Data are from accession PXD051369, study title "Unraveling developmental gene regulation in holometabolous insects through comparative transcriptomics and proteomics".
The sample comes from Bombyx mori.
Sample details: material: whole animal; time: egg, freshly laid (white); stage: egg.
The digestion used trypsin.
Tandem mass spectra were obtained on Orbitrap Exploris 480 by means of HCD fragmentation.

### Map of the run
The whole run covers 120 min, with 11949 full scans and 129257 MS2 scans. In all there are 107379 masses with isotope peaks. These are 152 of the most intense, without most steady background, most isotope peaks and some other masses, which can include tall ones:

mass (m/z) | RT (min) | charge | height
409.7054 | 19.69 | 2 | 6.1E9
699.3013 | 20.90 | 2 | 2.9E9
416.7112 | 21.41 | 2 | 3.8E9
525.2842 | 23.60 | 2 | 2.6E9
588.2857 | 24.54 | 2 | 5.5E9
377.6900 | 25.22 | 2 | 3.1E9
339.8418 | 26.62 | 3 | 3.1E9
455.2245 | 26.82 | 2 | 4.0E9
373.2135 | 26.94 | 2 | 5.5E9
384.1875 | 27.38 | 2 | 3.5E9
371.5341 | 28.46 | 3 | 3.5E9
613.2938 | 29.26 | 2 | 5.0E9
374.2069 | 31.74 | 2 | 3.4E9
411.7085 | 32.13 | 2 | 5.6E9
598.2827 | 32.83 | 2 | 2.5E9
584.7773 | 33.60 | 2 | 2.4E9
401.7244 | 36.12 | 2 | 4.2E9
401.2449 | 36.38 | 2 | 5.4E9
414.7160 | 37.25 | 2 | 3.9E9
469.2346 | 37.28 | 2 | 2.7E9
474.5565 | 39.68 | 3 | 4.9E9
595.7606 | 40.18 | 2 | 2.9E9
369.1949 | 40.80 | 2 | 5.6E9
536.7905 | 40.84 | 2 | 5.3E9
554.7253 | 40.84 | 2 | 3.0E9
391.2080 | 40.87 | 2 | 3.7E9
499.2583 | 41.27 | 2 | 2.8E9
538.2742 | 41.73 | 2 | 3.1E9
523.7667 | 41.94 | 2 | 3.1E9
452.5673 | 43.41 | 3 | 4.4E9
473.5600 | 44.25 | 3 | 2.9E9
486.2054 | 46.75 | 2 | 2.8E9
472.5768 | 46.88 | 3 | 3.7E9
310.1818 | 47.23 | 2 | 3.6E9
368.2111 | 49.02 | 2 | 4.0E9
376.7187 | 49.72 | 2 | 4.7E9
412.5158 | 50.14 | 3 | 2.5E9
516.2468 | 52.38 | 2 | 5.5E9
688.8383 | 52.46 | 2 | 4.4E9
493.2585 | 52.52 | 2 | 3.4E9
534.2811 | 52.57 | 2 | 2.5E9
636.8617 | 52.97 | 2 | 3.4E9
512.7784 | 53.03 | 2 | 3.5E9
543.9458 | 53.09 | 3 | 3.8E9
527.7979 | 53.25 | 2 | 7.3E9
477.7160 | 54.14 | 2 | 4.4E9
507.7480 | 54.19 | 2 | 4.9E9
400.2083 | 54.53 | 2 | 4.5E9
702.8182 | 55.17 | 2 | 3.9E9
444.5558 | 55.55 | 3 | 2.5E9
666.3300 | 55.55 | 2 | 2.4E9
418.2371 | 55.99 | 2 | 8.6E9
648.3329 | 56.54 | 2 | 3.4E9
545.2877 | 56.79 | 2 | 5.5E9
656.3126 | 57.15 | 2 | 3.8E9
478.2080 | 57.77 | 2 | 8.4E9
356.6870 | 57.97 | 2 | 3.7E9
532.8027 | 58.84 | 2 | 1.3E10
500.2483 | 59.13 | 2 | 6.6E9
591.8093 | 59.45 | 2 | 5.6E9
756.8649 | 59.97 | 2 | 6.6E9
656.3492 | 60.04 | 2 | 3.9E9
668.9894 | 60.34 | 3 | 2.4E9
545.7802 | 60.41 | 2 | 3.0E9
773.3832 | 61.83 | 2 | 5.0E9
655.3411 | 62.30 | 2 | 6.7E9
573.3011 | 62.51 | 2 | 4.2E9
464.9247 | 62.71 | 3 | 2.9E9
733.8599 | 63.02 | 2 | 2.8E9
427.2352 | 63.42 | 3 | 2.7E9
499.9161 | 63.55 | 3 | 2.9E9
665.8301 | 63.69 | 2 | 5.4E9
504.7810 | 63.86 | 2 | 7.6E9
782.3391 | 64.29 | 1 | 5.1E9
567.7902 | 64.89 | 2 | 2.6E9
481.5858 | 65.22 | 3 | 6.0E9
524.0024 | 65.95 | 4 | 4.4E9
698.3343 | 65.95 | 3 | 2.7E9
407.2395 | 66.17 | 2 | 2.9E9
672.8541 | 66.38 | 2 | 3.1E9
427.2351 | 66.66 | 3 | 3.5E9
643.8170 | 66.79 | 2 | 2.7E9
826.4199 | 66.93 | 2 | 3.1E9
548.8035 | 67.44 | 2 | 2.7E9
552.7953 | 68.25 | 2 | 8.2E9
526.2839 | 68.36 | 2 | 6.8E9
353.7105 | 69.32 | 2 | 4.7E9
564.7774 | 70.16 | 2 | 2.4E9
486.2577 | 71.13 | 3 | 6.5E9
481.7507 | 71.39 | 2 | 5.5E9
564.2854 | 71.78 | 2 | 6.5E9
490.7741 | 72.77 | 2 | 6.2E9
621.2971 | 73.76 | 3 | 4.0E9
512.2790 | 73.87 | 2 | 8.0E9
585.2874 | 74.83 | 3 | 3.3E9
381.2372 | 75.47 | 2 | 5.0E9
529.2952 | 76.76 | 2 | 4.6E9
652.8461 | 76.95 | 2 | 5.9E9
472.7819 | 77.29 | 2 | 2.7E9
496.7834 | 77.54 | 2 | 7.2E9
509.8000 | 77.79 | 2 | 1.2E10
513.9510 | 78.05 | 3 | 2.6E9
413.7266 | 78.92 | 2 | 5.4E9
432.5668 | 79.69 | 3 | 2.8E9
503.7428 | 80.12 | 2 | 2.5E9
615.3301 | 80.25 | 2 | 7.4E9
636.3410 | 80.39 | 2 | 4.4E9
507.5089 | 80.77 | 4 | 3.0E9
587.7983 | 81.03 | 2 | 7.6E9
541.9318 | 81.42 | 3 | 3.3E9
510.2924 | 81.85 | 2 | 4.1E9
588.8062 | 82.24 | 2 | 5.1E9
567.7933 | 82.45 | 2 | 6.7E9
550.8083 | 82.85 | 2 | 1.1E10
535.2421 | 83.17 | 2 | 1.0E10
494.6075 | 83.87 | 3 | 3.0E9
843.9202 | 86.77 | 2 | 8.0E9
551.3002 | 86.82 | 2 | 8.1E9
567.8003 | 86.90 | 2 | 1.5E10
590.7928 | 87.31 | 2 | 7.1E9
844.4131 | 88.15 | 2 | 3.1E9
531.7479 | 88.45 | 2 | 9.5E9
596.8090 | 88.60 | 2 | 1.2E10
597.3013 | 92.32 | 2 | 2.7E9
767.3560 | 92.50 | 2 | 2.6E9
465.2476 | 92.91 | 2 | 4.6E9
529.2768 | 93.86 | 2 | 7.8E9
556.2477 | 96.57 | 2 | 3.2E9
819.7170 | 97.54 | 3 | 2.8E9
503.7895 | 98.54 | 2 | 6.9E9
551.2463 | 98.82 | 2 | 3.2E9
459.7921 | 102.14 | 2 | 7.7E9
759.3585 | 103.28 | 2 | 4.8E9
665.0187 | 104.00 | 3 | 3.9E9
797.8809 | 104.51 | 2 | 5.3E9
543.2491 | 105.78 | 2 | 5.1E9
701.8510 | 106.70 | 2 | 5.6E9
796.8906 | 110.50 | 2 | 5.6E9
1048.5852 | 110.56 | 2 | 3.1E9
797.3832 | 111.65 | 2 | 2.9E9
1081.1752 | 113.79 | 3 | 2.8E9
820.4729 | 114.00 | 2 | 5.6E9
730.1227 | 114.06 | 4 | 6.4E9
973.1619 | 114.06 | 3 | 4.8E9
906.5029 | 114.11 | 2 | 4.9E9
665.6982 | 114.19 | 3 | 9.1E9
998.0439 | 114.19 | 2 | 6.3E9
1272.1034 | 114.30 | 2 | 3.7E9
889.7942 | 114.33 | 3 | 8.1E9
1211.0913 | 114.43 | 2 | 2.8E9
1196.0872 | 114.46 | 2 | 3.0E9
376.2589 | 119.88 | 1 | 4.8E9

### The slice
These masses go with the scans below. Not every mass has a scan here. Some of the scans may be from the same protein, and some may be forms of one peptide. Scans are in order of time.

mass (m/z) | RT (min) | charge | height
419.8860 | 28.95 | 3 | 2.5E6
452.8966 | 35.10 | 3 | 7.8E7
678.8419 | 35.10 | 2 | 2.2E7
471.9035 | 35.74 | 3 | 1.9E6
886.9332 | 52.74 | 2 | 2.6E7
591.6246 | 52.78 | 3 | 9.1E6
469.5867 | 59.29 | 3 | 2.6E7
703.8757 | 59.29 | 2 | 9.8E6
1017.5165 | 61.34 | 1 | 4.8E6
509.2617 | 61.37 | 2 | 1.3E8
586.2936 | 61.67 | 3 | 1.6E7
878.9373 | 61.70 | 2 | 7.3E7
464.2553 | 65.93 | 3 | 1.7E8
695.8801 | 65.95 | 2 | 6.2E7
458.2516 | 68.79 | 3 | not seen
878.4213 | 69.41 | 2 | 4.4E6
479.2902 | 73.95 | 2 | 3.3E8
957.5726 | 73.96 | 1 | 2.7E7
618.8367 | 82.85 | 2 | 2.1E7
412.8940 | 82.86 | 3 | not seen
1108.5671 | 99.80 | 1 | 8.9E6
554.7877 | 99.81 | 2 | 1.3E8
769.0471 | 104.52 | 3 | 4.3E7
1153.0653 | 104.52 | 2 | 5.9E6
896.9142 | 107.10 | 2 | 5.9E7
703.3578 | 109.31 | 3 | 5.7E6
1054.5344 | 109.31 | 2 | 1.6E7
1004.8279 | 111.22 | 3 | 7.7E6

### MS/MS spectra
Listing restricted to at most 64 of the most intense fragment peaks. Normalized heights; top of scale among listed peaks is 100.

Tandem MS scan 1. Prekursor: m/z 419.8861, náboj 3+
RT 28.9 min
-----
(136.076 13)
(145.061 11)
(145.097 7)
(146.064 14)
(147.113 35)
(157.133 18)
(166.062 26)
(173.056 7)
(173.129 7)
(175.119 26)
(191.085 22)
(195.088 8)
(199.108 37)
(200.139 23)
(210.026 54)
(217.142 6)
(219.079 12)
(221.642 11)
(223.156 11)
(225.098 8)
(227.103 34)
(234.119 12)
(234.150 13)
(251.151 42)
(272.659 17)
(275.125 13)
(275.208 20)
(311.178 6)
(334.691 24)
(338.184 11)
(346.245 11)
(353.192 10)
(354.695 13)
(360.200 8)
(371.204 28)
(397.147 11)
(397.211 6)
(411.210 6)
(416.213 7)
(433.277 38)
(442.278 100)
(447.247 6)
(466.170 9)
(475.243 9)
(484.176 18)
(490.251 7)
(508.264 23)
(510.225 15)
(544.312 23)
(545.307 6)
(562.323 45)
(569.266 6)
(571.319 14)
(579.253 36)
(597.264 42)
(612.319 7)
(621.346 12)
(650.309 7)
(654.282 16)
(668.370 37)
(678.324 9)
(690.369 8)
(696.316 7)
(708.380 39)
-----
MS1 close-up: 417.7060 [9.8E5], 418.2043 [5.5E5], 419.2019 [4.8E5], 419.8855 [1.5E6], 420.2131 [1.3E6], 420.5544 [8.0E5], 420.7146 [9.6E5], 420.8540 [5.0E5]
Assignments: 147.113 [y1], 275.208 [y2], 346.245 [y3], 433.277 [y4], 217.142 [y4++], 562.323 [y5], 251.151 [b2], 510.225 [b5], 597.264 [b6], 544.312 [y5-H2O], 272.659 [y5-H2O++], 579.253 [b6-H2O], 678.324 [b7-H2O], 223.156 [a2], 569.266 [a6], 397.147 [internal-HGSD], 416.213 [internal-ESAK]
What it could be: {"IHGSDSVESAKK": "99%"}
Source protein: Nucleoside diphosphate kinase (100101186, Q1HPI5)

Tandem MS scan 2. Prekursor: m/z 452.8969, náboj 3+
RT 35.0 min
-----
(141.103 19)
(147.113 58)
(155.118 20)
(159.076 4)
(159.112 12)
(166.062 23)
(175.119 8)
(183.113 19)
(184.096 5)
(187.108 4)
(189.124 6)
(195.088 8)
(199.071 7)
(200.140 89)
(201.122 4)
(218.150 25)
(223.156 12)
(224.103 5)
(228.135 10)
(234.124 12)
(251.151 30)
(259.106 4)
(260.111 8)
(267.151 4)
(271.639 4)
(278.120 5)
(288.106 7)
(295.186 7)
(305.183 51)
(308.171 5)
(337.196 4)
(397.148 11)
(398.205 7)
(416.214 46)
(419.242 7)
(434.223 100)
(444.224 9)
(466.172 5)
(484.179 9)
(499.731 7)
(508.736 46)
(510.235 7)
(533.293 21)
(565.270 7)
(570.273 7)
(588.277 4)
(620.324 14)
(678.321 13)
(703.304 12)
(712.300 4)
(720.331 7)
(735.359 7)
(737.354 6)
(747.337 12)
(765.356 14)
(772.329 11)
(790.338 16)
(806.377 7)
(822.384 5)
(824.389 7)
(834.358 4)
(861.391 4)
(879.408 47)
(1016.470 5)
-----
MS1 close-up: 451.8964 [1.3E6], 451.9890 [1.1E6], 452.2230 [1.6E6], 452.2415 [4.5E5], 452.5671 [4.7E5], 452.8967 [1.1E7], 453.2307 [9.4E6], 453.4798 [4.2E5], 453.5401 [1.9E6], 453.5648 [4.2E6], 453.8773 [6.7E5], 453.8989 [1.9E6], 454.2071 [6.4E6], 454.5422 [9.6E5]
Assignments: 147.113 [y1], 218.150 [y2], 305.183 [y3], 434.223 [y4], 533.293 [y5], 267.151 [y5++], 620.324 [y6], 735.359 [y7], 822.384 [y8], 879.408 [y9], 1016.470 [y10], 508.736 [y10++], 228.135 [b2], 737.354 [b7], 824.389 [b8], 570.273 [b11++], 201.122 [y2-NH3], 416.214 [y4-H2O], 861.391 [y9-H2O], 499.731 [y10-H2O++], 720.331 [b7-NH3], 806.377 [b8-H2O], 200.140 [a2], 159.076 [internal-SA], 159.112 [internal-SV-CO], 187.108 [internal-SV], 195.088 [internal-HG], 223.156 [internal-IH-CO], 251.151 [internal-IH], 308.171 [internal-IHG], 397.148 [internal-HGSD]
What it could be: {"NIIHGSDSVESAK": "99%"}
Source protein: Nucleoside diphosphate kinase (100101186, Q1HPI5)

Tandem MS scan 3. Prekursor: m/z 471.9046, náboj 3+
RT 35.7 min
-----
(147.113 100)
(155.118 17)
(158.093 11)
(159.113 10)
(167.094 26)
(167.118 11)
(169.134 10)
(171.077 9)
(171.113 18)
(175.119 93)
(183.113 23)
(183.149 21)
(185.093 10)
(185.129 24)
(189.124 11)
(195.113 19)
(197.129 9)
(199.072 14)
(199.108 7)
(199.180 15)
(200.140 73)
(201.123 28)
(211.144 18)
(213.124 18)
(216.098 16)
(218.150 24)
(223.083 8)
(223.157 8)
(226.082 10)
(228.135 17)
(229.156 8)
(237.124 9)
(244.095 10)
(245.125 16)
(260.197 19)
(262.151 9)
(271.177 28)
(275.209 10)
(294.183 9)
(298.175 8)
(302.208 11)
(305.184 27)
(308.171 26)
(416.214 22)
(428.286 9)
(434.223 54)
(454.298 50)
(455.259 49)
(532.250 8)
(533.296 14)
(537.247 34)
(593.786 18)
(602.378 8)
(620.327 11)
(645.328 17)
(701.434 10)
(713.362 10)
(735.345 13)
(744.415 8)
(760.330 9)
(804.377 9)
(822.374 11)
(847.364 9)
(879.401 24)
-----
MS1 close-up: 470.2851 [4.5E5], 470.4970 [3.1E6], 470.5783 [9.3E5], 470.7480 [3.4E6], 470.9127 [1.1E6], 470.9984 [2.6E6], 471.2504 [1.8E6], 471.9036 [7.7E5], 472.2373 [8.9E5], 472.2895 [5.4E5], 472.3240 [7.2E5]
Against scan 2, the neutral mass is about 57.02 Da heavier. Recurring here: scan 2's y2, y3, y4, y5, y6, y7, y8 and y9. Moved by the same mass, divided by the ion's charge: scan 2's y10++ to 537.247.
Assignments: 147.113 [y1], 218.150 [y2], 305.184 [y3], 434.223 [y4], 533.296 [y5], 620.327 [y6], 735.345 [y7], 822.374 [y8], 879.401 [y9], 537.247 [y10++], 593.786 [y11++], 228.135 [b2], 201.123 [y2-NH3], 416.214 [y4-H2O], 804.377 [y8-H2O], 200.140 [a2]
What it could be: {"NIIH[Carbamidomethyl]GSDSVESAK": "90%"}
Source protein: Nucleoside diphosphate kinase (100101186, Q1HPI5)

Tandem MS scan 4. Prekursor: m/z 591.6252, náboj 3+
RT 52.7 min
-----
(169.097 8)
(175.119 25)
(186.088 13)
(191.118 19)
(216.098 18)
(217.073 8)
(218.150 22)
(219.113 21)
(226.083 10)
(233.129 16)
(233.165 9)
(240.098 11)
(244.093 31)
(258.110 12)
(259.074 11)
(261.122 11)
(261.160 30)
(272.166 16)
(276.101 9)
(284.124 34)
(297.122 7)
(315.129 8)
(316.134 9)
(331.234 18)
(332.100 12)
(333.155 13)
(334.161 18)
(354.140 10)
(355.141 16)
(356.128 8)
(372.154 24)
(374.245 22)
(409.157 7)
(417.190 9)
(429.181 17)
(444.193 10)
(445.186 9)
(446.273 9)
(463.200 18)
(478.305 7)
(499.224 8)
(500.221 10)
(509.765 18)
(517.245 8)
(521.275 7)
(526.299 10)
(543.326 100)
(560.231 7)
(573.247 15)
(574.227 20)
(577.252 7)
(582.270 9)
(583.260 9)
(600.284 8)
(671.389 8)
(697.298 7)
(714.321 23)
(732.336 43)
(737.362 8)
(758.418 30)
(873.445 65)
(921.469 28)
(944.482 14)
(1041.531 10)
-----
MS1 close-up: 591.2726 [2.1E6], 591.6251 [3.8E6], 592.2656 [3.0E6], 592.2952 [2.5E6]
Assignments: 175.119 [y1], 446.273 [y4], 543.326 [y5], 272.166 [y5++], 671.389 [y6], 758.418 [y7], 873.445 [y8], 944.482 [y9], 1041.531 [y10], 521.275 [y10++], 276.101 [b2], 517.245 [b5], 732.336 [b7], 526.299 [y5-NH3], 259.074 [b2-NH3], 429.181 [b4-NH3], 500.221 [b5-NH3], 600.284 [b6-H2O], 714.321 [b7-H2O], 169.097 [internal-PA], 216.098 [internal-TN], 284.124 [internal-PAD]
What it could be: {"QM[Oxidation]LGATNPADSQPGTIR": "99%"}
Source protein: Nucleoside diphosphate kinase (100101186, Q1HPI5)

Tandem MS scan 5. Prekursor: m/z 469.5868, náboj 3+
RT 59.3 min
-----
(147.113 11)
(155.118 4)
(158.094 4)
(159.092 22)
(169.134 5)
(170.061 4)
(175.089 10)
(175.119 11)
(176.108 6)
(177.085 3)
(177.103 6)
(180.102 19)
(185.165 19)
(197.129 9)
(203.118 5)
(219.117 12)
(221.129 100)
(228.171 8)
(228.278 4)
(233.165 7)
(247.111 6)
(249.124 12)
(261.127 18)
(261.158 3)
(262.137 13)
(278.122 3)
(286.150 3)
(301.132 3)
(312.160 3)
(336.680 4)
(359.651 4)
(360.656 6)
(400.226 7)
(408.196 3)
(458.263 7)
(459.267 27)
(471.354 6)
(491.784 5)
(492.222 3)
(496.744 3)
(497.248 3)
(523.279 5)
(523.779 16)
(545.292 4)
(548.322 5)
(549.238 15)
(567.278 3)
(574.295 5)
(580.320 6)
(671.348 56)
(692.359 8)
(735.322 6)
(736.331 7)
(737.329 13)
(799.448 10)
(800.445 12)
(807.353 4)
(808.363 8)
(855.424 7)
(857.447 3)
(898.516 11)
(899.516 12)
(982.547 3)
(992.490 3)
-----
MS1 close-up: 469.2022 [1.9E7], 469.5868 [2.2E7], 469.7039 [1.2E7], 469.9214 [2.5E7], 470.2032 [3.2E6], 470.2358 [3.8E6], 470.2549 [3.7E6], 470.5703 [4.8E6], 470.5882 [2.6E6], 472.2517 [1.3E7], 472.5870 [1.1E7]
Assignments: 175.119 [y1], 459.267 [y4], 574.295 [y5], 671.348 [y6], 799.448 [y7], 400.226 [y7++], 898.516 [y8], 523.279 [y9++], 249.124 [b2], 158.094 [y1-NH3], 286.150 [y2-NH3], 221.129 [a2], 408.196 [internal-FIM[Oxidation]], 899.516 [y8 13C]
What it could be: {"TFIM[Oxidation]VKPDGVQR": "99%"}
Source protein: Nucleoside diphosphate kinase (100101186, Q1HPI5)

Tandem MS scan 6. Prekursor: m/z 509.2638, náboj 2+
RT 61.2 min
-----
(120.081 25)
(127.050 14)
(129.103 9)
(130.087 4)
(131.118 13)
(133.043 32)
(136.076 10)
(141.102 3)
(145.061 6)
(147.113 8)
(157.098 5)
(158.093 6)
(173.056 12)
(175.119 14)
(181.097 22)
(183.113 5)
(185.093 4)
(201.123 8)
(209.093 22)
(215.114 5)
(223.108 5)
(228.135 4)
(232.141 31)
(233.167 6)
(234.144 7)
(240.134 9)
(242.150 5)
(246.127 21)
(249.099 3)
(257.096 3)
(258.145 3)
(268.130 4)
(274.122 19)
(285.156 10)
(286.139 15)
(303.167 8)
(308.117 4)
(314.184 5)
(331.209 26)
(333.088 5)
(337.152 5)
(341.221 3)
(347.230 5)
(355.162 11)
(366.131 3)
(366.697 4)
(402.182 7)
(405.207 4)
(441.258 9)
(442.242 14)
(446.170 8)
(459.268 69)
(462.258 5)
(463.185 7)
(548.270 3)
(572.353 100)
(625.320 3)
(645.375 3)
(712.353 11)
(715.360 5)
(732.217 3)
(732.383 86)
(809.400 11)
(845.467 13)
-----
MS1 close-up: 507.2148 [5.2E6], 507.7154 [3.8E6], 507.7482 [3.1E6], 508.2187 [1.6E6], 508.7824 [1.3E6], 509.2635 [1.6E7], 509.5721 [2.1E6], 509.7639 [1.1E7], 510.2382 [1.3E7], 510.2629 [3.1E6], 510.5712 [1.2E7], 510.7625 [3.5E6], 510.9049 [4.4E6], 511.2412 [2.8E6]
Assignments: 175.119 [y1], 232.141 [y2], 331.209 [y3], 459.268 [y4], 572.353 [y5], 732.383 [y6], 366.697 [y6++], 845.467 [y7], 173.056 [b2], 286.139 [b3], 446.170 [b4], 158.093 [y1-NH3], 215.114 [y2-NH3], 314.184 [y3-NH3], 441.258 [y4-H2O], 442.242 [y4-NH3], 715.360 [y6-NH3], 268.130 [b3-H2O], 145.061 [a2], 258.145 [a3], 129.103 [internal-VG-CO], 157.098 [internal-VG], 228.135 [internal-QV], 242.150 [internal-IQ], 246.127 [internal-LC[Carbamidomethyl]-CO], 274.122 [internal-LC[Carbamidomethyl]], 285.156 [internal-QVG], 341.221 [internal-IQV], 402.182 [internal-C[Carbamidomethyl]IQ], 133.043 [Imm-C(cam)]
What it could be: {"GDLC[Carbamidomethyl]IQVGR": "99%"}
Source protein: Nucleoside diphosphate kinase (100101186, Q1HPI5)

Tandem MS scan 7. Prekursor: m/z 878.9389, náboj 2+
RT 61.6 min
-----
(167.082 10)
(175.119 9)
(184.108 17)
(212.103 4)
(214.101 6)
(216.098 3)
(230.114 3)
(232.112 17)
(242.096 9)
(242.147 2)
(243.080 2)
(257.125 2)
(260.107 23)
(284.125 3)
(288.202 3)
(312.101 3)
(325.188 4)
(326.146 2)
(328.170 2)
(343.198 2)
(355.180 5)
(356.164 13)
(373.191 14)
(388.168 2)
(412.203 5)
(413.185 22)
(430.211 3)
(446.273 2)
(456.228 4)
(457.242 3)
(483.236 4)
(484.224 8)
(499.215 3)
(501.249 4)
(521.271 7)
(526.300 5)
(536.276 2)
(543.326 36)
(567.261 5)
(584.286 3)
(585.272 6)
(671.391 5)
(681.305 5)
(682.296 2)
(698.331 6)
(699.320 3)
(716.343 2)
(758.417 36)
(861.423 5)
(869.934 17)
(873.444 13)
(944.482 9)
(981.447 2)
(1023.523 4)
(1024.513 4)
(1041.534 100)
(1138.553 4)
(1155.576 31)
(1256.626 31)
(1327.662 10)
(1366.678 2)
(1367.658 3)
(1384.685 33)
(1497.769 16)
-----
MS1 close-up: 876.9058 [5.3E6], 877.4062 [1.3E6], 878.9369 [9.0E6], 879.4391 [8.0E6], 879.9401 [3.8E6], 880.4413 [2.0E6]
Against scan 4, the neutral mass is about 15.99 Da lighter. Shared peaks include that scan's y4, y5, y6, y7, y8, y9, y10 and y10++. Shifted by that mass: scan 4's b2 to 260.107, b5 to 501.249, b7 to 716.343.
Assignments: 175.119 [y1], 288.202 [y2], 446.273 [y4], 543.326 [y5], 671.391 [y6], 758.417 [y7], 873.444 [y8], 944.482 [y9], 1041.534 [y10], 521.271 [y10++], 1155.576 [y11], 1256.626 [y12], 1327.662 [y13], 1384.685 [y14], 1497.769 [y15], 260.107 [b2], 373.191 [b3], 430.211 [b4], 501.249 [b5], 716.343 [b7], 526.300 [y5-NH3], 1023.523 [y10-H2O], 1024.513 [y10-NH3], 1138.553 [y11-NH3], 1366.678 [y14-H2O], 1367.658 [y14-NH3], 242.096 [b2-H2O], 243.080 [b2-NH3], 355.180 [b3-H2O], 356.164 [b3-NH3], 412.203 [b4-H2O], 413.185 [b4-NH3], 483.236 [b5-H2O], 484.224 [b5-NH3], 584.286 [b6-H2O], 585.272 [b6-NH3], 698.331 [b7-H2O], 699.320 [b7-NH3], 981.447 [b10-H2O], 232.112 [a2], 869.934 [precursor-H2O++], 184.108 [internal-NP-CO], 212.103 [internal-NP], 216.098 [internal-TN], 230.114 [internal-GAT], 284.125 [internal-PAD], 343.198 [internal-LGAT], 499.215 [internal-PADSQ]
What it could be: {"QMLGATNPADSQPGTIR": "99%"}
Source protein: Nucleoside diphosphate kinase (100101186, Q1HPI5)

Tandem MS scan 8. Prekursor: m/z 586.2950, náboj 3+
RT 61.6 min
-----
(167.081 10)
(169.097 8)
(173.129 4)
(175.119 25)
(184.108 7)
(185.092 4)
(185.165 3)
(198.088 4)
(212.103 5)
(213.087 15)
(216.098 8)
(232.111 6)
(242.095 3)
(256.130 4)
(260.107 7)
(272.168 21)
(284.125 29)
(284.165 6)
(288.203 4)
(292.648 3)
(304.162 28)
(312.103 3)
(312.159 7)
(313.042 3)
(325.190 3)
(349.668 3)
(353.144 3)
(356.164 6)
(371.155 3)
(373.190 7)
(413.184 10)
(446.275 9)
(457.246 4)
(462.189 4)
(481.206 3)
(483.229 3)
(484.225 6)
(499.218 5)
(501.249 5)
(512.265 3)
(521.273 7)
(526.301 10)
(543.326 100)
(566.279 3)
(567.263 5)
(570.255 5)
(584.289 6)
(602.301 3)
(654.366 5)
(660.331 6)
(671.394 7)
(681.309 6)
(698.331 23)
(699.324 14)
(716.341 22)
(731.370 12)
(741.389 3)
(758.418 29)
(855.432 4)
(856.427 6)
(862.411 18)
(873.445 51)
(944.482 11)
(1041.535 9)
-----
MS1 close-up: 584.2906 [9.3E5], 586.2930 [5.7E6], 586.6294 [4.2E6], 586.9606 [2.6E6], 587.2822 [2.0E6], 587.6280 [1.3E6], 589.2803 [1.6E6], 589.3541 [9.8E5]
The same neutral mass as scan 7, at another charge and at about the same time. The peaks in common include that scan's y2, y4, y5, y7, y8, y9, y10 and y10++.
Assignments: 175.119 [y1], 288.203 [y2], 446.275 [y4], 543.326 [y5], 272.168 [y5++], 758.418 [y7], 873.445 [y8], 944.482 [y9], 1041.535 [y10], 521.273 [y10++], 260.107 [b2], 373.190 [b3], 501.249 [b5], 602.301 [b6], 716.341 [b7], 526.301 [y5-NH3], 741.389 [y7-NH3], 855.432 [y8-H2O], 512.265 [y10-H2O++], 242.095 [b2-H2O], 356.164 [b3-NH3], 413.184 [b4-NH3], 484.225 [b5-NH3], 584.289 [b6-H2O], 698.331 [b7-H2O], 232.111 [a2], 169.097 [internal-PA], 184.108 [internal-NP-CO], 198.088 [internal-TN-H2O], 212.103 [internal-NP], 216.098 [internal-TN], 256.130 [internal-PGT], 284.125 [internal-PAD], 371.155 [internal-PADS], 499.218 [internal-PADSQ]
What it could be: {"QMLGATNPADSQPGTIR": "99%"}
Source protein: Nucleoside diphosphate kinase (100101186, Q1HPI5)

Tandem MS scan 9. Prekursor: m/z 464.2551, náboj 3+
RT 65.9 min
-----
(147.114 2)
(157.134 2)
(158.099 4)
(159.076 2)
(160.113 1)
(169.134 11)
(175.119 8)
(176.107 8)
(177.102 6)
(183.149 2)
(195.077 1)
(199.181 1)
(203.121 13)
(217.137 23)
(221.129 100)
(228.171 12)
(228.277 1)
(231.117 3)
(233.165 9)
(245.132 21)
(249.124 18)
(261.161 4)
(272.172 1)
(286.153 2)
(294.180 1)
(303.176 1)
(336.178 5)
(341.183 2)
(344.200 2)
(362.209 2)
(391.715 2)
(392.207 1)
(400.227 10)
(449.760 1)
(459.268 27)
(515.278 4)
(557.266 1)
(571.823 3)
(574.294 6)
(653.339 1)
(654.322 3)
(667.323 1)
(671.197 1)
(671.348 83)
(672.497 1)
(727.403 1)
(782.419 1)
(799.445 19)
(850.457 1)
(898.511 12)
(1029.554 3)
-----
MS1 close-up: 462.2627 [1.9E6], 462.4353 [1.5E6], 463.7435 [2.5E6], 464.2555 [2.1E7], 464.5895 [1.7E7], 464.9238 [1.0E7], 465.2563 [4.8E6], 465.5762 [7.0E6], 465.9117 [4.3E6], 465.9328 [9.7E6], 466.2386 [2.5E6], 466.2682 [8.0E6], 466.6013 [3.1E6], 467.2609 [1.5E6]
Relative to scan 5, this peptide measures about 16.00 Da lighter. Recurring here: scan 5's b2, y1, y4, y5, y6, y7, y7++ and y8. Shifted by that mass, divided by the ion's charge: scan 5's y9++ to 515.278.
Assignments: 175.119 [y1], 303.176 [y2], 459.268 [y4], 574.294 [y5], 671.348 [y6], 336.178 [y6++], 799.445 [y7], 400.227 [y7++], 898.511 [y8], 449.760 [y8++], 1029.554 [y9], 515.278 [y9++], 571.823 [y10++], 249.124 [b2], 362.209 [b3], 286.153 [y2-NH3], 557.266 [y5-NH3], 653.339 [y6-H2O], 654.322 [y6-NH3], 782.419 [y7-NH3], 391.715 [y7-NH3++], 344.200 [b3-H2O], 221.129 [a2], 203.121 [internal-MV-CO], 217.137 [internal-IM-CO], 228.171 [internal-VK], 231.117 [internal-MV], 233.165 [internal-FI-CO], 245.132 [internal-IM], 261.161 [internal-FI], 341.183 [internal-KPD]
What it could be: {"TFIMVKPDGVQR": "99%"}
Source protein: Nucleoside diphosphate kinase (100101186, Q1HPI5)

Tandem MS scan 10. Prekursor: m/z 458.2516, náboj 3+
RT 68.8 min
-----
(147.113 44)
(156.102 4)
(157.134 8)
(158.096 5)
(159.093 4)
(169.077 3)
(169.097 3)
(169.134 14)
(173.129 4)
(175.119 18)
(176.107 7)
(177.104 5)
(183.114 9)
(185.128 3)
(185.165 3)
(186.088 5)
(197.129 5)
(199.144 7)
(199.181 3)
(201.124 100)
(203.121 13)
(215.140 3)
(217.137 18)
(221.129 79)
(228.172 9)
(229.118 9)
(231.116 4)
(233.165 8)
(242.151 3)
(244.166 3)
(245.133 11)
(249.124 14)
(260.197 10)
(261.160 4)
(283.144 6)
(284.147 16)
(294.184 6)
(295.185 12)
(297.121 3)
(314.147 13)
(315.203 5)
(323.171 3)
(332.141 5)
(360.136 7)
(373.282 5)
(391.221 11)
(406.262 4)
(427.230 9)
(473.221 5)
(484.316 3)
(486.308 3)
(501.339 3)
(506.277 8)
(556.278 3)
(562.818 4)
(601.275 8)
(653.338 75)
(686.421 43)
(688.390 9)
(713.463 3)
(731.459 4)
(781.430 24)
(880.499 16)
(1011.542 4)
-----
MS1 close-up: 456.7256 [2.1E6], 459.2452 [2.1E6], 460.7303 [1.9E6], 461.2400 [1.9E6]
Relative to scan 9, this peptide measures about 18.01 Da lighter. The peaks in common include that scan's b2 and y1. Shifted by that mass, divided by the ion's charge: that scan's y5 to 556.278, y6 to 653.338, y7 to 781.430, y7++ to 391.221, y8 to 880.499.
Assignments: 175.119 [y1], 556.278 [y5], 653.338 [y6], 781.430 [y7], 391.221 [y7++], 880.499 [y8], 1011.542 [y9], 506.277 [y9++], 562.818 [y10++], 249.124 [b2], 231.116 [b2-H2O], 221.129 [a2], 323.171 [internal-KPD[Dehydrated]]
What it could be: {"TFIMVKPD[Dehydrated]GVQR": "85%", "anything else": "15%"}
Source protein: Nucleoside diphosphate kinase (100101186, Q1HPI5)

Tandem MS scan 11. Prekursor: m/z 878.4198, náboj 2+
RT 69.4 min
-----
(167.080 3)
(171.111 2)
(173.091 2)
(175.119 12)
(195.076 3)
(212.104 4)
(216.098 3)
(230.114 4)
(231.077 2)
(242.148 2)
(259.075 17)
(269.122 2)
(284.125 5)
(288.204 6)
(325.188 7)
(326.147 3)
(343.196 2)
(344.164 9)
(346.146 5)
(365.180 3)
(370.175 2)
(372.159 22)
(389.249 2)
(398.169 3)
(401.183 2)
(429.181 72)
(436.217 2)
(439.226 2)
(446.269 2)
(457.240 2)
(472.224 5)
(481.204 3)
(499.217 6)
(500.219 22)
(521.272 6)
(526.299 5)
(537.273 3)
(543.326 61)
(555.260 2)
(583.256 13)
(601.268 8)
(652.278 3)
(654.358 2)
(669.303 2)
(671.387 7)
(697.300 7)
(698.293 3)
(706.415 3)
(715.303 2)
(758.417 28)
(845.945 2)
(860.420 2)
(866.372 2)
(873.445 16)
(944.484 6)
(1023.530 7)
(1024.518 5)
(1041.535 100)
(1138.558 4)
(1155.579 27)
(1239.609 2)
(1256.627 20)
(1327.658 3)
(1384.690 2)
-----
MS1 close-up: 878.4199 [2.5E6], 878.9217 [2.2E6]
Relative to scan 4, the neutral mass is about 17.03 Da lighter. The peaks in common include scan 4's y4, y5, y6, y7, y8, y9, y10 and y10++. Moved by the same mass: that scan's b2 to 259.075, b5 to 500.219, b7 to 715.303.
Assignments: 175.119 [y1], 288.204 [y2], 389.249 [y3], 446.269 [y4], 543.326 [y5], 671.387 [y6], 758.417 [y7], 873.445 [y8], 944.484 [y9], 1041.535 [y10], 521.272 [y10++], 1155.579 [y11], 1256.627 [y12], 1327.658 [y13], 1384.690 [y14], 259.075 [b2], 372.159 [b3], 429.181 [b4], 500.219 [b5], 601.268 [b6], 715.303 [b7], 526.299 [y5-NH3], 654.358 [y6-NH3], 1023.530 [y10-H2O], 1024.518 [y10-NH3], 1138.558 [y11-NH3], 1239.609 [y12-NH3], 195.076 [b2-CH4SO], 365.180 [b4-CH4SO], 436.217 [b5-CH4SO], 583.256 [b6-H2O], 697.300 [b7-H2O], 866.372 [b9-NH3], 231.077 [a2], 344.164 [a3], 401.183 [a4], 472.224 [a5], 173.091 [internal-AT], 212.104 [internal-NP], 216.098 [internal-TN], 230.114 [internal-GAT], 242.148 [internal-LGA], 284.125 [internal-PAD], 343.196 [internal-LGAT], 370.175 [internal-SQPG], 398.169 [internal-NPAD], 499.217 [internal-PADSQ]
What it could be: {"[Gln->pyro-Glu]-QM[Oxidation]LGATNPADSQPGTIR": "99%"}
Source protein: Nucleoside diphosphate kinase (100101186, Q1HPI5)

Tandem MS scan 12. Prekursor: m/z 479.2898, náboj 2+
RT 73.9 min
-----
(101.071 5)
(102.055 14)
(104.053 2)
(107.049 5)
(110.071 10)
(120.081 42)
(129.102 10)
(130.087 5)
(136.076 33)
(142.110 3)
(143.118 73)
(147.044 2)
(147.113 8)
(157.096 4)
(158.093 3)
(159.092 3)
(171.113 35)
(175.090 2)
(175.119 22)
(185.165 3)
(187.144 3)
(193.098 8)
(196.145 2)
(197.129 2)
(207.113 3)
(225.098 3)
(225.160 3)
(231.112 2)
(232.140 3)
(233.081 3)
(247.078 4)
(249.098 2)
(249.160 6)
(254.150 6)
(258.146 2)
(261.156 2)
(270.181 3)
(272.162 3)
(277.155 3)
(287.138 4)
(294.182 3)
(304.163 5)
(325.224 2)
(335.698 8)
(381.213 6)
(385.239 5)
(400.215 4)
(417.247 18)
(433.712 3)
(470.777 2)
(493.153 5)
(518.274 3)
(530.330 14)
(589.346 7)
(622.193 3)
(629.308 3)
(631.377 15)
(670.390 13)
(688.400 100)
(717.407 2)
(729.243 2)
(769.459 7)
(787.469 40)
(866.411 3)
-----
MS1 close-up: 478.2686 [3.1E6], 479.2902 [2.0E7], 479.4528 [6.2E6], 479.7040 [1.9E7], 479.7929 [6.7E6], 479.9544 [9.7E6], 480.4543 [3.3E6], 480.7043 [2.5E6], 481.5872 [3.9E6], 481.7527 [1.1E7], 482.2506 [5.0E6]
Assignments: 175.119 [y1], 304.163 [y2], 417.247 [y3], 530.330 [y4], 631.377 [y5], 688.400 [y6], 787.469 [y7], 171.113 [b2], 270.181 [b3], 158.093 [y1-NH3], 287.138 [y2-NH3], 670.390 [y6-H2O], 335.698 [y6-H2O++], 769.459 [y7-H2O], 143.118 [a2], 470.777 [precursor-NH3++], 129.102 [internal-VG-CO], 157.096 [internal-VG], 254.150 [internal-GTI-H2O], 258.146 [internal-VGT], 272.162 [internal-GTI], 102.055 [Imm-E]
What it could be: {"GLVGTIIER": "99%"}
Source protein: Nucleoside diphosphate kinase (100101186, Q1HPI5)

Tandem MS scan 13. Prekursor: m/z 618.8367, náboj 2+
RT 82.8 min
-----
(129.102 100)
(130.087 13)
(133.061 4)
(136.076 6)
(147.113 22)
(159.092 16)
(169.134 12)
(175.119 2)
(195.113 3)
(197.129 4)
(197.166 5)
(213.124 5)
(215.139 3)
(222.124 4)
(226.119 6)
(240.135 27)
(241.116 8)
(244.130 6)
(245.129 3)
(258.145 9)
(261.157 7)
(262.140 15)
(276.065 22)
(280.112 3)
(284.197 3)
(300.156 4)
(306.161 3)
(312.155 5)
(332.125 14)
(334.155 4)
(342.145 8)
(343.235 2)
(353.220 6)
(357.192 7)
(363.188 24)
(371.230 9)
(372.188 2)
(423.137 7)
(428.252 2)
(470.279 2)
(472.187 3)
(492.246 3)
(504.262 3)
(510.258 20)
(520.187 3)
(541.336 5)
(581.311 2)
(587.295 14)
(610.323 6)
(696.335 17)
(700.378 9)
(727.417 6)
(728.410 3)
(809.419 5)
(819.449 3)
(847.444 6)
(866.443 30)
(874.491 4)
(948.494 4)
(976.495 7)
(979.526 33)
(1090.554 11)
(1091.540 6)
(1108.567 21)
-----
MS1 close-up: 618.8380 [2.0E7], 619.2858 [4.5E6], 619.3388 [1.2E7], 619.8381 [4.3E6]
Assignments: 147.113 [y1], 262.140 [y2], 363.188 [y3], 510.258 [y4], 696.335 [y5], 809.419 [y6], 866.443 [y7], 979.526 [y8], 1108.567 [y9], 258.145 [b2], 371.230 [b3], 428.252 [b4], 541.336 [b5], 727.417 [b6], 874.491 [b7], 1090.554 [b9], 129.102 [y1-H2O], 130.087 [y1-NH3], 244.130 [y2-H2O], 492.246 [y4-H2O], 1091.540 [y9-NH3], 240.135 [b2-H2O], 241.116 [b2-NH3], 353.220 [b3-H2O], 343.235 [a3], 610.323 [precursor-NH3++], 284.197 [internal-IGL], 300.156 [internal-EIG], 306.161 [internal-WF-CO], 334.155 [internal-WF], 357.192 [internal-GLW], 470.279 [internal-IGLW], 504.262 [internal-GLWF], 159.092 [Imm-W]
What it could be: {"KEIGLWFTDK": "99%"}
Source protein: Nucleoside diphosphate kinase (100101186, Q1HPI5)
Likely co-fragmented peptide: RAPFDLFENK, 2+, precursor 618.82. Ions: 261.157 [y2], 587.295 [b5], 700.378 [b6], 847.444 [b7], 976.495 [b8]

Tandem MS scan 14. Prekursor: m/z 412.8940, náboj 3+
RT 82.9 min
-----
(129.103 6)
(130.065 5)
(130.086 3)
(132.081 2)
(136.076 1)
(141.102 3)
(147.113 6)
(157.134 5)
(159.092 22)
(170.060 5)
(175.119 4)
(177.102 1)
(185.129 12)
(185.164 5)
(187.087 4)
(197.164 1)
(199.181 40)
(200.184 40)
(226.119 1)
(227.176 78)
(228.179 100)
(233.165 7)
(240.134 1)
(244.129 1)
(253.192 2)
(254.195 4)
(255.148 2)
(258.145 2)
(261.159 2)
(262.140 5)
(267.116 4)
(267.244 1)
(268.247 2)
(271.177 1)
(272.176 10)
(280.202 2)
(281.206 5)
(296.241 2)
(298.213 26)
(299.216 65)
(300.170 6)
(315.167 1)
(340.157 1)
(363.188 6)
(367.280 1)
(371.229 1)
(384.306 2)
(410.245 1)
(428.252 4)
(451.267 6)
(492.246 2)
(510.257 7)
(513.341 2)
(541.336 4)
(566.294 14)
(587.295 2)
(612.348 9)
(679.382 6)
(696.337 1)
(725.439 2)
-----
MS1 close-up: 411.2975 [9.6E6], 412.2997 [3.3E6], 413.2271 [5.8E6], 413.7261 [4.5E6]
Same neutral mass as scan 13, in a different charge state and at about the same time. Recurring here: scan 13's b3, b4, b5, y1, y2, y3, y4 and y5.
Assignments: 147.113 [y1], 262.140 [y2], 363.188 [y3], 510.257 [y4], 696.337 [y5], 258.145 [b2], 371.229 [b3], 428.252 [b4], 541.336 [b5], 129.103 [y1-H2O], 130.086 [y1-NH3], 244.129 [y2-H2O], 492.246 [y4-H2O], 340.157 [y5-NH3++], 240.134 [b2-H2O], 410.245 [b4-H2O], 513.341 [a5], 159.092 [Imm-W]
What it could be: {"KEIGLWFTDK": "90%"}
Source protein: Nucleoside diphosphate kinase (100101186, Q1HPI5)

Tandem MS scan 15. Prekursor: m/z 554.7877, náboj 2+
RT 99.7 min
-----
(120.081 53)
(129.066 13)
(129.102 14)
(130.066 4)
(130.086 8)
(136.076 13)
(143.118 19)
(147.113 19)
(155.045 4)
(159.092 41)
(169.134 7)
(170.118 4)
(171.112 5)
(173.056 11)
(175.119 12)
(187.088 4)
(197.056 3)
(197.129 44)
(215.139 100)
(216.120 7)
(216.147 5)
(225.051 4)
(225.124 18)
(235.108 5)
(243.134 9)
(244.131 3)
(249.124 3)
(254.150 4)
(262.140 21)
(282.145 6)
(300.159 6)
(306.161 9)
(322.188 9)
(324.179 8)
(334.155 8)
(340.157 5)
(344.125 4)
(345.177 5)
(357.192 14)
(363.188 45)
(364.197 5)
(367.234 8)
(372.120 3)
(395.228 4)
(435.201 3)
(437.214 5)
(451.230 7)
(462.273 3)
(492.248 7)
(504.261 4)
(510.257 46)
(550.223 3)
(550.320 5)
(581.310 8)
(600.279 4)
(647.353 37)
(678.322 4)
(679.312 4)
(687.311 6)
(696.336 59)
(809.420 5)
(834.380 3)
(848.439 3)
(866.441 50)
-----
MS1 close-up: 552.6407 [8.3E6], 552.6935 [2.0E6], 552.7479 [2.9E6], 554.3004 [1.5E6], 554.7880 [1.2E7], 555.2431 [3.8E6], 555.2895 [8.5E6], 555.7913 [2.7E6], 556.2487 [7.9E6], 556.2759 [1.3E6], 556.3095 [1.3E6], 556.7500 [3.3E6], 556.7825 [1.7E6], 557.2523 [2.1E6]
Against scan 13, the neutral mass is about 128.10 Da lighter. The peaks in common include scan 13's y1, y2, y3, y4, y5, y6 and y7. Moved by the same mass: that scan's b3 to 243.134 (b2 here), b4 to 300.159 (b3 here).
Assignments: 147.113 [y1], 262.140 [y2], 363.188 [y3], 510.257 [y4], 696.336 [y5], 809.420 [y6], 866.441 [y7], 243.134 [b2], 300.159 [b3], 129.102 [y1-H2O], 130.086 [y1-NH3], 244.131 [y2-H2O], 345.177 [y3-H2O], 492.248 [y4-H2O], 678.322 [y5-H2O], 679.312 [y5-NH3], 340.157 [y5-NH3++], 848.439 [y7-H2O], 225.124 [b2-H2O], 282.145 [b3-H2O], 395.228 [b4-H2O], 581.310 [b5-H2O], 215.139 [a2], 143.118 [internal-IG-CO], 171.112 [internal-IG], 249.124 [internal-FT], 306.161 [internal-WF-CO], 334.155 [internal-WF], 357.192 [internal-GLW], 435.201 [internal-WFT], 504.261 [internal-GLWF], 120.081 [Imm-F], 159.092 [Imm-W]
What it could be: {"EIGLWFTDK": "99%"}
Source protein: Nucleoside diphosphate kinase (100101186, Q1HPI5)

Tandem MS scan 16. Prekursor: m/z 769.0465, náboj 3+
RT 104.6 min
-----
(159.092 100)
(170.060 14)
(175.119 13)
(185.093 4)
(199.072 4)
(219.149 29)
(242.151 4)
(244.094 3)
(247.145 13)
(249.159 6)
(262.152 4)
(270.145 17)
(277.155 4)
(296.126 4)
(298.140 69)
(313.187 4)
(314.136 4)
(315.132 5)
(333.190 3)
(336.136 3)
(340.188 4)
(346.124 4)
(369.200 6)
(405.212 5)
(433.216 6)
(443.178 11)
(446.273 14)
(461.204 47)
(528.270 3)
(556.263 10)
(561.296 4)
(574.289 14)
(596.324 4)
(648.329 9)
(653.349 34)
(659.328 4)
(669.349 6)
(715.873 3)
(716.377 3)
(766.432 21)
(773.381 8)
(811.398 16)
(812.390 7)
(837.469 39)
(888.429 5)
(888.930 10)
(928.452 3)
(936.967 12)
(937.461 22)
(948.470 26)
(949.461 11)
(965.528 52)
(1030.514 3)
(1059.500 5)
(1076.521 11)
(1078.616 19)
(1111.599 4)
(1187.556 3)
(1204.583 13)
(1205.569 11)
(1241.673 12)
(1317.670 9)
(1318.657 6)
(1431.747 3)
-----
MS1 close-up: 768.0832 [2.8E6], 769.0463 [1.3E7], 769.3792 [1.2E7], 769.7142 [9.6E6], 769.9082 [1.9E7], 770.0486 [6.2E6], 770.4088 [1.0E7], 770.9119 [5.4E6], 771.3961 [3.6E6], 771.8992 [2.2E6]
Assignments: 175.119 [y1], 262.152 [y2], 333.190 [y3], 446.273 [y4], 561.296 [y5], 648.329 [y6], 811.398 [y7], 948.470 [y8], 1076.521 [y9], 1204.583 [y10], 1317.670 [y11], 659.328 [y11++], 715.873 [y12++], 888.429 [y15++], 936.967 [y16++], 247.145 [b2], 433.216 [b3], 1059.500 [y9-NH3], 1187.556 [y10-NH3], 928.452 [y16-NH3++], 219.149 [a2], 296.126 [internal-PSE-H2O], 314.136 [internal-PSE], 346.124 [internal-SEE], 443.178 [internal-PSEE], 556.263 [internal-PSEEL], 669.349 [internal-PSEELL], 159.092 [Imm-W], 716.377 [y12++ 13C], 888.930 [y15++ 13C], 937.461 [y16++ 13C]
What it could be: {"FVWPSEELLQQHYSDLASR": "99%"}
Source protein: Nucleoside diphosphate kinase (100101186, Q1HPI5)

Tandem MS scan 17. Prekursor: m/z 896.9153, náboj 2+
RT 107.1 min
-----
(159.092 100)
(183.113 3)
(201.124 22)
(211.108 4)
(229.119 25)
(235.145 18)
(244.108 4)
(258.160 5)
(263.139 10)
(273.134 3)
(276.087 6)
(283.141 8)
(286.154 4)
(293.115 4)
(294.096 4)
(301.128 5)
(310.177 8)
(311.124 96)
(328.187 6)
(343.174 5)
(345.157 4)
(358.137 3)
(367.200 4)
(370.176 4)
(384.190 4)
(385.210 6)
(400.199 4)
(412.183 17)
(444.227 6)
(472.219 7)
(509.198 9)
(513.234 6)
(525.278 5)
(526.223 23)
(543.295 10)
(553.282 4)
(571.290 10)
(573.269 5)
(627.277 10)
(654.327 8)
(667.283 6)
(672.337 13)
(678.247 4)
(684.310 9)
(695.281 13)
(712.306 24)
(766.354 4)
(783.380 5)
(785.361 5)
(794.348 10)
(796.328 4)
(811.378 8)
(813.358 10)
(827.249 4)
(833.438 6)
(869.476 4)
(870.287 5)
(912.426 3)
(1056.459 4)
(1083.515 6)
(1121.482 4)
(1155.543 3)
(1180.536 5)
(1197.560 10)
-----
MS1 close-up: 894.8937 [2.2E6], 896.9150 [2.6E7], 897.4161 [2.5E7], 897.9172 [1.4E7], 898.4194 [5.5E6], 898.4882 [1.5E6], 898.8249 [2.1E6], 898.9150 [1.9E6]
Assignments: 311.124 [y2], 1121.482 [y9], 229.119 [b2], 328.187 [b3], 385.210 [b4], 571.290 [b5], 672.337 [b6], 1083.515 [b10], 1197.560 [b11], 293.115 [y2-H2O], 211.108 [b2-H2O], 310.177 [b3-H2O], 367.200 [b4-H2O], 553.282 [b5-H2O], 654.327 [b6-H2O], 1180.536 [b11-NH3], 201.124 [a2], 543.295 [a5], 235.145 [internal-VY-CO], 244.108 [internal-GW], 258.160 [internal-WV-CO], 263.139 [internal-VY], 273.134 [internal-NW-CO], 283.141 [internal-PAN], 286.154 [internal-WV], 301.128 [internal-NW], 345.157 [internal-GWT], 358.137 [internal-NEN], 384.190 [internal-TPAN], 400.199 [internal-NWV], 412.183 [internal-PANE], 444.227 [internal-VGWT], 526.223 [internal-PANEN], 712.306 [internal-PANENW], 159.092 [Imm-W]
What it could be: {"EVVGWTPANENWVYE": "99%"}
Source protein: Nucleoside diphosphate kinase (100101186, Q1HPI5)

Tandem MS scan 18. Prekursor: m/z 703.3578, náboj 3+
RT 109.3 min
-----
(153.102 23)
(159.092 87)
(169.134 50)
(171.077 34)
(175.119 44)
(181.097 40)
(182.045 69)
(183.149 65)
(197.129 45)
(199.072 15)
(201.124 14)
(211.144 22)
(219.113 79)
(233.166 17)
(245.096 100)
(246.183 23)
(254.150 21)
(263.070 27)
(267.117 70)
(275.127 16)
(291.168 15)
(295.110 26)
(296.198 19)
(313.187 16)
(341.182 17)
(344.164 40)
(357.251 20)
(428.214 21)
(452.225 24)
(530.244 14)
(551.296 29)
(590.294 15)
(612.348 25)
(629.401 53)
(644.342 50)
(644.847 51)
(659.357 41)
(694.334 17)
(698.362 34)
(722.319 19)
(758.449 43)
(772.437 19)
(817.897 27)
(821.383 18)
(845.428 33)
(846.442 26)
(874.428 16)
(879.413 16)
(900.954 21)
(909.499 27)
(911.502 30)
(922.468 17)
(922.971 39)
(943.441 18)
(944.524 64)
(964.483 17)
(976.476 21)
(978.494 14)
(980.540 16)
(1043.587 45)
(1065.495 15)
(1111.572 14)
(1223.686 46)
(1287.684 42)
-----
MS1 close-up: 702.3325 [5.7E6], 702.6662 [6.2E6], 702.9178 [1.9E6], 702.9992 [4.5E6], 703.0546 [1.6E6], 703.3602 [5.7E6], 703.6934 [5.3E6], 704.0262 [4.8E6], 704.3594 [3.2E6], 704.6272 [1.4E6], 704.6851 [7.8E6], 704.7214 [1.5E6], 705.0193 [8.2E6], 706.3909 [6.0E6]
Assignments: 246.183 [y2], 629.401 [y6], 758.449 [y7], 944.524 [y8], 1043.587 [y9], 1287.684 [y11], 644.342 [y11++], 295.110 [b2], 722.319 [b7], 821.383 [b8], 1065.495 [b10], 1223.686 [y11-CH4SO], 612.348 [y11-CH4SO++], 964.483 [y18-NH3++], 267.117 [a2], 254.150 [internal-GPV], 296.198 [internal-PVV], 313.187 [internal-NVV], 341.182 [internal-SGPV], 344.164 [internal-VPM[Oxidation]], 530.244 [internal-PM[Oxidation]VW], 159.092 [Imm-W], 644.847 [y11++ 13C]
What it could be: {"YMSSGPVVPM[Oxidation]VWEGLNVVK": "90%"}
Source protein: Nucleoside diphosphate kinase (100101186, Q1HPI5)

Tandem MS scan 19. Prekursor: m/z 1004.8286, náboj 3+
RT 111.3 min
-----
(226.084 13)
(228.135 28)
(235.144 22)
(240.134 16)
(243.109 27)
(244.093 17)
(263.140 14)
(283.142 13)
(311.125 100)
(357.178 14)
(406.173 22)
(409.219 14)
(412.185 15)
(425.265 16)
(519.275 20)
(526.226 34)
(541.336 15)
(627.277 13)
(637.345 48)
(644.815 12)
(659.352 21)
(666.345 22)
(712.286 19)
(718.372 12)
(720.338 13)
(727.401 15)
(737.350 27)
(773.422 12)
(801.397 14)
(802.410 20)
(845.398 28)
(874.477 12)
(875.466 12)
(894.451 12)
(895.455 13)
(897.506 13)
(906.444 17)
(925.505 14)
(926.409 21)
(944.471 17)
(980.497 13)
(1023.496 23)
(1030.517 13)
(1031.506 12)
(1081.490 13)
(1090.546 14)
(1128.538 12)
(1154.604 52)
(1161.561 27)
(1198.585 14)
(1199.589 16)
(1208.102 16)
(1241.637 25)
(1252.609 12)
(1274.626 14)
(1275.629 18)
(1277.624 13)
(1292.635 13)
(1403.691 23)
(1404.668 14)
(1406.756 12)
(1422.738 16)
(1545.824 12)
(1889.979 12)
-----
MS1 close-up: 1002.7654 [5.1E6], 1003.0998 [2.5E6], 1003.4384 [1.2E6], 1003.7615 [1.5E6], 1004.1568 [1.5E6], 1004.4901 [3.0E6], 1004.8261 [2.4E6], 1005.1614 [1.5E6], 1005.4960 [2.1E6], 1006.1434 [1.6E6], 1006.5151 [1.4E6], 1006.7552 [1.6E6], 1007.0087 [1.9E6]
Assignments: 311.125 [y2], 541.336 [b5], 727.401 [b6], 874.477 [b7], 1090.546 [b9], 1545.824 [b13], 773.422 [b13++], 1889.979 [b16], 1208.102 [b21++], 240.134 [b2-H2O], 1199.589 [b21-NH3++], 1292.635 [b22-NH3++], 283.142 [internal-PAN], 412.185 [internal-PANE], 526.226 [internal-PANEN]
What it could be: {"KEIGLWFTDKEVVGWTPANENWVYE as its M+2 isotope": "90%"}
Source protein: Nucleoside diphosphate kinase (100101186, Q1HPI5)

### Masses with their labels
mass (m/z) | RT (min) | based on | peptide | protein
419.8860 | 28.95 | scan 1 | IHGSDSVESAKK | Nucleoside diphosphate kinase (Q1HPI5)
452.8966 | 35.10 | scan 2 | NIIHGSDSVESAK | Nucleoside diphosphate kinase (Q1HPI5)
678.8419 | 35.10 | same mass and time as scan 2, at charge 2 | NIIHGSDSVESAK | Nucleoside diphosphate kinase (Q1HPI5)
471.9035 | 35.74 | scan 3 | NIIH[Carbamidomethyl]GSDSVESAK | Nucleoside diphosphate kinase (Q1HPI5)
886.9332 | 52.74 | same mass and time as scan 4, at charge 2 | QM[Oxidation]LGATNPADSQPGTIR | Nucleoside diphosphate kinase (Q1HPI5)
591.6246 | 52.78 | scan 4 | QM[Oxidation]LGATNPADSQPGTIR | Nucleoside diphosphate kinase (Q1HPI5)
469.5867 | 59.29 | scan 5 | TFIM[Oxidation]VKPDGVQR | Nucleoside diphosphate kinase (Q1HPI5)
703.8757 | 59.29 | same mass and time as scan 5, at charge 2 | TFIM[Oxidation]VKPDGVQR | Nucleoside diphosphate kinase (Q1HPI5)
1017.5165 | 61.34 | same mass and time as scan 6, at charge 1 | GDLC[Carbamidomethyl]IQVGR | Nucleoside diphosphate kinase (Q1HPI5)
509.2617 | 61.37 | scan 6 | GDLC[Carbamidomethyl]IQVGR | Nucleoside diphosphate kinase (Q1HPI5)
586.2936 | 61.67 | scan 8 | QMLGATNPADSQPGTIR | Nucleoside diphosphate kinase (Q1HPI5)
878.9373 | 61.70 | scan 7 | QMLGATNPADSQPGTIR | Nucleoside diphosphate kinase (Q1HPI5)
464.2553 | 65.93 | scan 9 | TFIMVKPDGVQR | Nucleoside diphosphate kinase (Q1HPI5)
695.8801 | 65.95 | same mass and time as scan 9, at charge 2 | TFIMVKPDGVQR | Nucleoside diphosphate kinase (Q1HPI5)
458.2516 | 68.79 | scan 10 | TFIMVKPD[Dehydrated]GVQR | Nucleoside diphosphate kinase (Q1HPI5)
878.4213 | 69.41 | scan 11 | [Gln->pyro-Glu]-QM[Oxidation]LGATNPADSQPGTIR | Nucleoside diphosphate kinase (Q1HPI5)
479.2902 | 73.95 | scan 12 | GLVGTIIER | Nucleoside diphosphate kinase (Q1HPI5)
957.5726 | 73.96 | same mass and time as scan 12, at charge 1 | GLVGTIIER | Nucleoside diphosphate kinase (Q1HPI5)
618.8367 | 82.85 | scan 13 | KEIGLWFTDK | Nucleoside diphosphate kinase (Q1HPI5)
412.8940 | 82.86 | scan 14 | KEIGLWFTDK | Nucleoside diphosphate kinase (Q1HPI5)
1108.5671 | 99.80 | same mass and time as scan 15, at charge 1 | EIGLWFTDK | Nucleoside diphosphate kinase (Q1HPI5)
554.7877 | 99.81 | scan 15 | EIGLWFTDK | Nucleoside diphosphate kinase (Q1HPI5)
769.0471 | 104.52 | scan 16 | FVWPSEELLQQHYSDLASR | Nucleoside diphosphate kinase (Q1HPI5)
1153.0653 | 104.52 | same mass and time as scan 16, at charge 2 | FVWPSEELLQQHYSDLASR | Nucleoside diphosphate kinase (Q1HPI5)
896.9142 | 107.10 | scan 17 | EVVGWTPANENWVYE | Nucleoside diphosphate kinase (Q1HPI5)
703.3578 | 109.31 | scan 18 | YMSSGPVVPM[Oxidation]VWEGLNVVK | Nucleoside diphosphate kinase (Q1HPI5)
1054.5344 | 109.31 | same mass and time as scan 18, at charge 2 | YMSSGPVVPM[Oxidation]VWEGLNVVK | Nucleoside diphosphate kinase (Q1HPI5)
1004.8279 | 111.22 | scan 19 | KEIGLWFTDKEVVGWTPANENWVYE as its M+2 isotope | Nucleoside diphosphate kinase (Q1HPI5)

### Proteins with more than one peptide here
- Scans 1, 2, 3, 4, 5, 6, 7, 8, 9, 10, 11, 12, 13, 14, 15, 16, 17, 18 and 19: 12 peptides of Nucleoside diphosphate kinase (100101186, Q1HPI5). These scans cover residues 9-29, 42-60, 69-87 and 91-154 of its 154 residues.